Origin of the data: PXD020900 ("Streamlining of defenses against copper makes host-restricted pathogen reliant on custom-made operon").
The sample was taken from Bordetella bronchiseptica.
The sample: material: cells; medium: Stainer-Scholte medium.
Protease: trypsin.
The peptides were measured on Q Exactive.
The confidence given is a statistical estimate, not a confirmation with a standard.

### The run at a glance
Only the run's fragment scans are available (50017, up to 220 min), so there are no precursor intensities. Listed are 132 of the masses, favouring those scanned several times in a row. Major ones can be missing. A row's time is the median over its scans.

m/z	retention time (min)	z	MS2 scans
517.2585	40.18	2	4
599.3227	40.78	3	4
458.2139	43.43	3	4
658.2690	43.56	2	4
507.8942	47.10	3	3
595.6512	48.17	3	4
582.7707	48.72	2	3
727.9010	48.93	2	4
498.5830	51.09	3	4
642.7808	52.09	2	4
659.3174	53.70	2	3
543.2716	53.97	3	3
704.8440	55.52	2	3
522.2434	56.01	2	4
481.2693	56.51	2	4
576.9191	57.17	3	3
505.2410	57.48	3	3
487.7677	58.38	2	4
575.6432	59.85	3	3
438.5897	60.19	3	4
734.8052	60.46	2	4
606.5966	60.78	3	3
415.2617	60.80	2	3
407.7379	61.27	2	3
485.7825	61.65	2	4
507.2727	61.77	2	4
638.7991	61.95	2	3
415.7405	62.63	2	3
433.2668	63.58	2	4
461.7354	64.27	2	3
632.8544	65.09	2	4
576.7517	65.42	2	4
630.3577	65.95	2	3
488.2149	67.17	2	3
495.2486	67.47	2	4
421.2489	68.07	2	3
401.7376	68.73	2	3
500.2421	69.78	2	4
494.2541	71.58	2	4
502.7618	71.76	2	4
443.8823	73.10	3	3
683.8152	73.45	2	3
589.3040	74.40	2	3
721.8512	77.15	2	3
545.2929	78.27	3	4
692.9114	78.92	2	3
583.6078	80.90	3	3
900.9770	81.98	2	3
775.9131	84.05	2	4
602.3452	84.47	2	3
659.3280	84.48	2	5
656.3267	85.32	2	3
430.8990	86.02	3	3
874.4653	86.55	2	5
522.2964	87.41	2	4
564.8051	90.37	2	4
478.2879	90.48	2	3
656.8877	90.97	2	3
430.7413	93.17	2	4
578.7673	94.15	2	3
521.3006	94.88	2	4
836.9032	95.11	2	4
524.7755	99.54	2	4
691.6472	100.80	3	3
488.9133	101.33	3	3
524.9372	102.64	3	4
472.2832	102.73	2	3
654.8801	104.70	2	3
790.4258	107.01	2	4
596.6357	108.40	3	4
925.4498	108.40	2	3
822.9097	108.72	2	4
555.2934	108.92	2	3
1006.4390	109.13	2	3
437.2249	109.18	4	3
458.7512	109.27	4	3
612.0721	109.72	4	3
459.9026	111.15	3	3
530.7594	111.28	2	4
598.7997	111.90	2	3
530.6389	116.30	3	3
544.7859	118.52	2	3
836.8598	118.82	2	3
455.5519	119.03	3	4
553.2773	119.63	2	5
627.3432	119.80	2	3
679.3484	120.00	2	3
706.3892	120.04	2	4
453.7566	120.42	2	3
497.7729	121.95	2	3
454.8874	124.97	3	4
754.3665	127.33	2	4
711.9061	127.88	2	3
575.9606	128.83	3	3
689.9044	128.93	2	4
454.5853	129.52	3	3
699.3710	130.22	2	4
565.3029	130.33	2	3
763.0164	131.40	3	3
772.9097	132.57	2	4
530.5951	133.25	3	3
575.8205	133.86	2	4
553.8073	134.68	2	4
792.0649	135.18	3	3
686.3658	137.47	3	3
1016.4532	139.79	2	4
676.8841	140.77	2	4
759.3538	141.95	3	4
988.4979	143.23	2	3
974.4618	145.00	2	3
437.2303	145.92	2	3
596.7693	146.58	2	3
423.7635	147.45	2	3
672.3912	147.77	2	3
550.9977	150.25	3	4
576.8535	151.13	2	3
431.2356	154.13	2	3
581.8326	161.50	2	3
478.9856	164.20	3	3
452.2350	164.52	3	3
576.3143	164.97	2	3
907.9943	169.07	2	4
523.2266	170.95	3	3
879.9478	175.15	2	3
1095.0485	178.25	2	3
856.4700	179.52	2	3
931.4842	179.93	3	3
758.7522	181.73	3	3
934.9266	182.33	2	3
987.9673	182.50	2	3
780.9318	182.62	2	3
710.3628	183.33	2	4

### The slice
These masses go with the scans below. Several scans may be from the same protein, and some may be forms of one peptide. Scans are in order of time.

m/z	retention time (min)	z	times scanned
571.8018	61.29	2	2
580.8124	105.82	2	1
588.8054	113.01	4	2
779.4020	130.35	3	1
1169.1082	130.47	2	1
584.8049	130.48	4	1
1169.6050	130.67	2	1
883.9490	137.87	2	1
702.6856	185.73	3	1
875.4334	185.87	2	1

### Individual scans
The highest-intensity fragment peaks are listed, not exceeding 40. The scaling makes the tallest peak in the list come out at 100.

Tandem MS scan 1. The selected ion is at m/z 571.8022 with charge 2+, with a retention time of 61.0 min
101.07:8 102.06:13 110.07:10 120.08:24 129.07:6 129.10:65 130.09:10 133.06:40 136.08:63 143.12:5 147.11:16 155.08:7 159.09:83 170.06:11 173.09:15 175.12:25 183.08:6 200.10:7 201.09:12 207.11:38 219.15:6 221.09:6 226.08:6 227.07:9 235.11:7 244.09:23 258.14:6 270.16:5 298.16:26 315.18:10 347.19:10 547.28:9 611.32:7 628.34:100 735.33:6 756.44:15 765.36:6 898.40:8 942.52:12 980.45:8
Possible sequences:
1) AEWKPLNER [high]
From: Protein translocase subunit SecA (secA, Q7WFT1)
Ions assigned:
y5+ 628.34
immonium W 159.09
y1+ 175.12
a2+ 173.09
y6+ 756.44
immonium E 102.06
b2+ 201.09
y7+ 942.52
y5-NH3+ 611.32
b2-H2O+ 183.08

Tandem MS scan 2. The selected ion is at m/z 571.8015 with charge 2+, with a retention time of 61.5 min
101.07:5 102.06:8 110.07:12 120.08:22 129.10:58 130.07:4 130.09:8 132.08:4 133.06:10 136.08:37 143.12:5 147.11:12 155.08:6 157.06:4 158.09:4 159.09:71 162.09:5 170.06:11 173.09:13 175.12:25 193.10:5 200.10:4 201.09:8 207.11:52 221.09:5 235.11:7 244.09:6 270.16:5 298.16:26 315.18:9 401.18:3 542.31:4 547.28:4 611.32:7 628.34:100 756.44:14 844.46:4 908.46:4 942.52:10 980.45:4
Same precursor as scan 1. The peaks in common include that scan's b2+, y1+, y5+, y6+ and y7+.
Possible sequences:
1) AEWKPLNER [high]
From: Protein translocase subunit SecA (secA, Q7WFT1)
Ions assigned:
y5+ 628.34
immonium W 159.09
y1+ 175.12
y6+ 756.44
a2+ 173.09
y7+ 942.52
WK internal 315.18
immonium E 102.06
b2+ 201.09
y5-NH3+ 611.32
NE internal 244.09
y1-NH3+ 158.09
y3-NH3+ 401.18

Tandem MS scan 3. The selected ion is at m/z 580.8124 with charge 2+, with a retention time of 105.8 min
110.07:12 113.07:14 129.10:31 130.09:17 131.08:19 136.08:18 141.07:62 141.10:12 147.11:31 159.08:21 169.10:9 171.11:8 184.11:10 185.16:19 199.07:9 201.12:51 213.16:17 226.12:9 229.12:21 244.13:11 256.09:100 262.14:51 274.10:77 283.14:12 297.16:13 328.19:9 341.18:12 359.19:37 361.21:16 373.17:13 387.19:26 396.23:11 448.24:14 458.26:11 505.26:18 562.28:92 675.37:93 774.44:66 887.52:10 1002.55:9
Possible sequences:
1) GTDIVLGGSVDK [high]
From: Protein translocase subunit SecA (secA, Q7WFT1)
Ions assigned:
b3-H2O+ 256.09
y7+ 675.37
y6+ 562.28
b3+ 274.10
y8+ 774.44
b2-H2O+ 141.07
DI-CO internal 201.12
y2+ 262.14
a4+ 359.19
y1+ 147.11
y1-H2O+ 129.10
b4+ 387.19
b2+ 159.08
DI internal 229.12
IV-CO internal 185.16
a2+ 131.08
y5+ 505.26
y1-NH3+ 130.09
IV internal 213.16
y3+ 361.21
y4+ 448.24
y2-H2O+ 244.13
y9+ 887.52
DIV internal 328.19
y10+ 1002.55
LG internal 171.11

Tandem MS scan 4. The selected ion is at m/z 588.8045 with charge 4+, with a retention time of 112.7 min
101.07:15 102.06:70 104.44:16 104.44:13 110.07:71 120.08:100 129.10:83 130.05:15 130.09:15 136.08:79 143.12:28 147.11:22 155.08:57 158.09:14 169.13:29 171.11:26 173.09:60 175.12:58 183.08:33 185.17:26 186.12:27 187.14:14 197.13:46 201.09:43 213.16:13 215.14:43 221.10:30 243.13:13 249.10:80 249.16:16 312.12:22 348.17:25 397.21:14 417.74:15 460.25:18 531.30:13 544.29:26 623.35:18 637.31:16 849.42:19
Possible sequences:
1) EAEIVAEAGKPGHITIATNM[Oxidation]AGR [low]
From: Protein translocase subunit SecA (secA, Q7WFT1), if the peptide is right
Ions assigned:
immonium H 110.07
a1+ 102.06
a2+ 173.09
y1+ 175.12
b2+ 201.09
b2-H2O+ 183.08
b3-H2O+ 312.12
y8+ 849.42
y1-NH3+ 158.09

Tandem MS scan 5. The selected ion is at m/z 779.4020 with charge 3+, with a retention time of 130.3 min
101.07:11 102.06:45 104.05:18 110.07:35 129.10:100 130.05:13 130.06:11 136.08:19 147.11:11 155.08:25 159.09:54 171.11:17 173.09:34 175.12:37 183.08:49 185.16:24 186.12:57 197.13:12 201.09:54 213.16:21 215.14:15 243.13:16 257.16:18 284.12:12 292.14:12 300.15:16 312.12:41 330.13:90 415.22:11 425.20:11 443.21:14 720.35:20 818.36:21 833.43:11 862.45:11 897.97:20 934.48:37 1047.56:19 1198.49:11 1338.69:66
Possible sequences:
1) EAEIVAEAGKPGHITIATNMAGR [high]
From: Protein translocase subunit SecA (secA, Q7WFT1)
Ions assigned:
b3+ 330.13
y13+ 1338.69
GK internal 186.12
b2+ 201.09
b2-H2O+ 183.08
a1+ 102.06
b3-H2O+ 312.12
y1+ 175.12
y9+ 934.48
immonium H 110.07
a2+ 173.09
PG internal 155.08
IV-CO internal 185.16
IV internal 213.16
y7+ 720.35
y18++ 897.97
y10+ 1047.56
immonium M 104.05
AGK internal 257.16
VA internal 171.11
VAE internal 300.15
EI internal 243.13
IT internal 215.14
b4+ 443.21
IT-H2O internal 197.13
b4-H2O+ 425.20
y8+ 833.43
a4+ 415.22
y17++ 862.45

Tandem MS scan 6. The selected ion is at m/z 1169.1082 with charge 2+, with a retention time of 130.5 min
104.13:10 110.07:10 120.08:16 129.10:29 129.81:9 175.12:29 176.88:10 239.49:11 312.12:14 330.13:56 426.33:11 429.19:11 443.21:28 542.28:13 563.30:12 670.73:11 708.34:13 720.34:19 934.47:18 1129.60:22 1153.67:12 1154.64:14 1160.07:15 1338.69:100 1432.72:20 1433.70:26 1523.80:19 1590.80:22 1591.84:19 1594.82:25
Possible sequences:
1) EAEIVAEAGKPGHITIATNMAGR at M+1 [fairly high]
From: Protein translocase subunit SecA (secA, Q7WFT1)
Ions assigned:
y13+ 1338.69
b3+ 330.13
y1+ 175.12
b4+ 443.21
y7+ 720.34
y15+ 1523.80
y9+ 934.47
precursor-NH3++ 1160.07
b3-H2O+ 312.12
b5+ 542.28
immonium H 110.07

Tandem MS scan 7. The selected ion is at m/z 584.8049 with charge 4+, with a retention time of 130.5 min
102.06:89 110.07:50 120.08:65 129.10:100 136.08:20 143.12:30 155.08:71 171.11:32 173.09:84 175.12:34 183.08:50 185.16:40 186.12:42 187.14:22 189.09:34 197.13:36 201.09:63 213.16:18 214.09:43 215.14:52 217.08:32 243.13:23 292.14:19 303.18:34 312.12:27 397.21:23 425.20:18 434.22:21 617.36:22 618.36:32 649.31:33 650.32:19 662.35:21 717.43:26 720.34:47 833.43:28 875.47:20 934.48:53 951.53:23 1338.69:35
Same neutral mass as scan 5, at another charge and at about the same time. Shared peaks include scan 5's b2+, y1+, y7+, y8+, y9+ and y13+.
Possible sequences:
1) EAEIVAEAGKPGHITIATNMAGR [fairly high]
From: Protein translocase subunit SecA (secA, Q7WFT1)
Ions assigned:
a1+ 102.06
a2+ 173.09
PG internal 155.08
b2+ 201.09
y9+ 934.48
IT internal 215.14
immonium H 110.07
b2-H2O+ 183.08
y7+ 720.34
GK internal 186.12
IV-CO internal 185.16
IT-H2O internal 197.13
y13+ 1338.69
y3+ 303.18
y1+ 175.12
y6+ 649.31
VA internal 171.11
VA-CO internal 143.12
y8+ 833.43
b3-H2O+ 312.12
EI internal 243.13
IT-CO internal 187.14
y4+ 434.22
PGH internal 292.14
IV internal 213.16
b4-H2O+ 425.20

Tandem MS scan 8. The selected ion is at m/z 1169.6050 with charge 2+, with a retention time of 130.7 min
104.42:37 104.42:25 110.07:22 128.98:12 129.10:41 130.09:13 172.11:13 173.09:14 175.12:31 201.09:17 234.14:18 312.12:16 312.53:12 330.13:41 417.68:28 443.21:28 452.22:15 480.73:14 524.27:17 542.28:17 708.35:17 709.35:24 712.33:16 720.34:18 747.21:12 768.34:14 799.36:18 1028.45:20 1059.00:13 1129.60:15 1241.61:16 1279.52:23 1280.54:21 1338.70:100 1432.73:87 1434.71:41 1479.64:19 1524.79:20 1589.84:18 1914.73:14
Possible sequences:
1) EAEIVAEAGKPGHITIATNMAGR at M+2 [fairly high]
From: Protein translocase subunit SecA (secA, Q7WFT1)
Ions assigned:
y13+ 1338.70
b3+ 330.13
y1+ 175.12
b4+ 443.21
immonium H 110.07
y7+ 720.34
b5+ 542.28
b5-H2O+ 524.27
b2+ 201.09
b3-H2O+ 312.12
a2+ 173.09

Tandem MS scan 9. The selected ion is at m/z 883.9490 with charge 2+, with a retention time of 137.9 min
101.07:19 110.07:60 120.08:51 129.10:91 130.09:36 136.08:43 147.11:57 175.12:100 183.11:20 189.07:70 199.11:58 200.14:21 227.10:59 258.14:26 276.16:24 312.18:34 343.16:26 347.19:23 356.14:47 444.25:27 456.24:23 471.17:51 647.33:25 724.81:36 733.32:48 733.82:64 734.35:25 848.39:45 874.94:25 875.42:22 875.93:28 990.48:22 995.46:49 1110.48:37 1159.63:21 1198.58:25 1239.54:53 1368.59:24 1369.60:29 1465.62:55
Possible sequences:
1) QVDLIHANEALSEAEK [fairly high]
From: Protein translocase subunit SecA (secA, Q7WFT1)
Ions assigned:
y1-H2O+ 129.10
immonium H 110.07
y1+ 147.11
y1-NH3+ 130.09
b3+ 343.16
y2-H2O+ 258.14
y11+ 1198.58
y12-H2O++ 647.33
precursor-H2O++ 874.94
y2+ 276.16
b4+ 456.24
y3+ 347.19
y9+ 990.48
a2+ 200.14
a1+ 101.07

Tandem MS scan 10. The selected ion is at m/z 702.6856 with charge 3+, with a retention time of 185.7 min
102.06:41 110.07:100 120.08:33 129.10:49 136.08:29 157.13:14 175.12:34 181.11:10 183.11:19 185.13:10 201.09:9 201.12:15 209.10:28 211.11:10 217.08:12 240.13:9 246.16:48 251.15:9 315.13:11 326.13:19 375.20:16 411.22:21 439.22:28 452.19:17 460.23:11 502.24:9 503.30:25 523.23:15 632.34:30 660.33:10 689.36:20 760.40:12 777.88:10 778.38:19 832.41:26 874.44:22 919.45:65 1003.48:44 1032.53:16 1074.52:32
Possible sequences:
1) [Gln->pyro-Glu]-QVDLIHANEALSEAEKEAR [high]
From: Protein translocase subunit SecA (secA, Q7WFT1)
Ions assigned:
immonium H 110.07
y8+ 919.45
y2+ 246.16
b9+ 1003.48
immonium E 102.06
y1+ 175.12
b10+ 1074.52
y5+ 632.34
HA internal 209.10
b4+ 439.22
y7+ 832.41
y4+ 503.30
b8+ 874.44
a4+ 411.22
b6+ 689.36
b3+ 326.13
a2+ 183.11
y14++ 13C 778.38
HANE internal 452.19
y9+ 1032.53
y3+ 375.20
LS internal 201.12
AL-CO internal 157.13
b7+ 760.40
SE internal 217.08
y8++ 460.23
ANE internal 315.13
y14++ 777.88
AL internal 185.13
b2+ 211.11
HA-CO internal 181.11
EA internal 201.09
b9++ 502.24
IH internal 251.15

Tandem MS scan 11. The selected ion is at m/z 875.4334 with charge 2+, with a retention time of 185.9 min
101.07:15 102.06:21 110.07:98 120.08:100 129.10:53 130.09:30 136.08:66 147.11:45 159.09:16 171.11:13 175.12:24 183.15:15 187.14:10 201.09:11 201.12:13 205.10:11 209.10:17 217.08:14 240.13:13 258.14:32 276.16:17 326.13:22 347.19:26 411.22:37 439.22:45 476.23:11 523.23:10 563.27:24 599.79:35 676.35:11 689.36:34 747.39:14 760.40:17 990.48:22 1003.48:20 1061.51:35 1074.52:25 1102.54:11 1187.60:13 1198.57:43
Against scan 9, the neutral mass is about 17.03 Da lighter. Recurring here: scan 9's y1+, y2+, y3+, y9+ and y11+. Moved by the same mass: scan 9's b3+ to 326.13, b4+ to 439.22.
Possible sequences:
1) [Gln->pyro-Glu]-QVDLIHANEALSEAEK [high]
From: Protein translocase subunit SecA (secA, Q7WFT1)
Ions assigned:
immonium H 110.07
y1-H2O+ 129.10
b4+ 439.22
y1+ 147.11
y11+ 1198.57
a4+ 411.22
y11++ 599.79
y10+ 1061.51
b6+ 689.36
y2-H2O+ 258.14
y1-NH3+ 130.09
y3+ 347.19
b10+ 1074.52
y5+ 563.27
y9+ 990.48
b3+ 326.13
immonium E 102.06
b9+ 1003.48
b7+ 760.40
HA internal 209.10
y2+ 276.16
immonium Q 101.07
y7+ 747.39
SE internal 217.08
LS internal 201.12
b11+ 1187.60
EA internal 201.09
y4+ 476.23
y6+ 676.35

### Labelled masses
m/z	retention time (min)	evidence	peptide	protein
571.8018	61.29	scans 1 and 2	AEWKPLNER	secA
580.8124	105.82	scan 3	GTDIVLGGSVDK	secA
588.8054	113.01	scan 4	EAEIVAEAGKPGHITIATNM[Oxidation]AGR (uncertain)	secA, if the peptide is right
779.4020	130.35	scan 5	EAEIVAEAGKPGHITIATNMAGR	secA
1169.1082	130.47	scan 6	EAEIVAEAGKPGHITIATNMAGR at M+1	secA
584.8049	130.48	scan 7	EAEIVAEAGKPGHITIATNMAGR	secA
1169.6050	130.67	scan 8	EAEIVAEAGKPGHITIATNMAGR at M+2	secA
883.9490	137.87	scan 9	QVDLIHANEALSEAEK	secA
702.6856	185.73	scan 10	[Gln->pyro-Glu]-QVDLIHANEALSEAEKEAR	secA
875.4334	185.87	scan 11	[Gln->pyro-Glu]-QVDLIHANEALSEAEK	secA

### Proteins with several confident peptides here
- Scans 1, 2, 3, 5, 6, 7, 8, 9, 10 and 11: 5 peptides of Protein translocase subunit SecA (secA, Q7WFT1). These scans cover residues 487-540 and 546-554 of its 911 residues. Scan 4 may belong here too.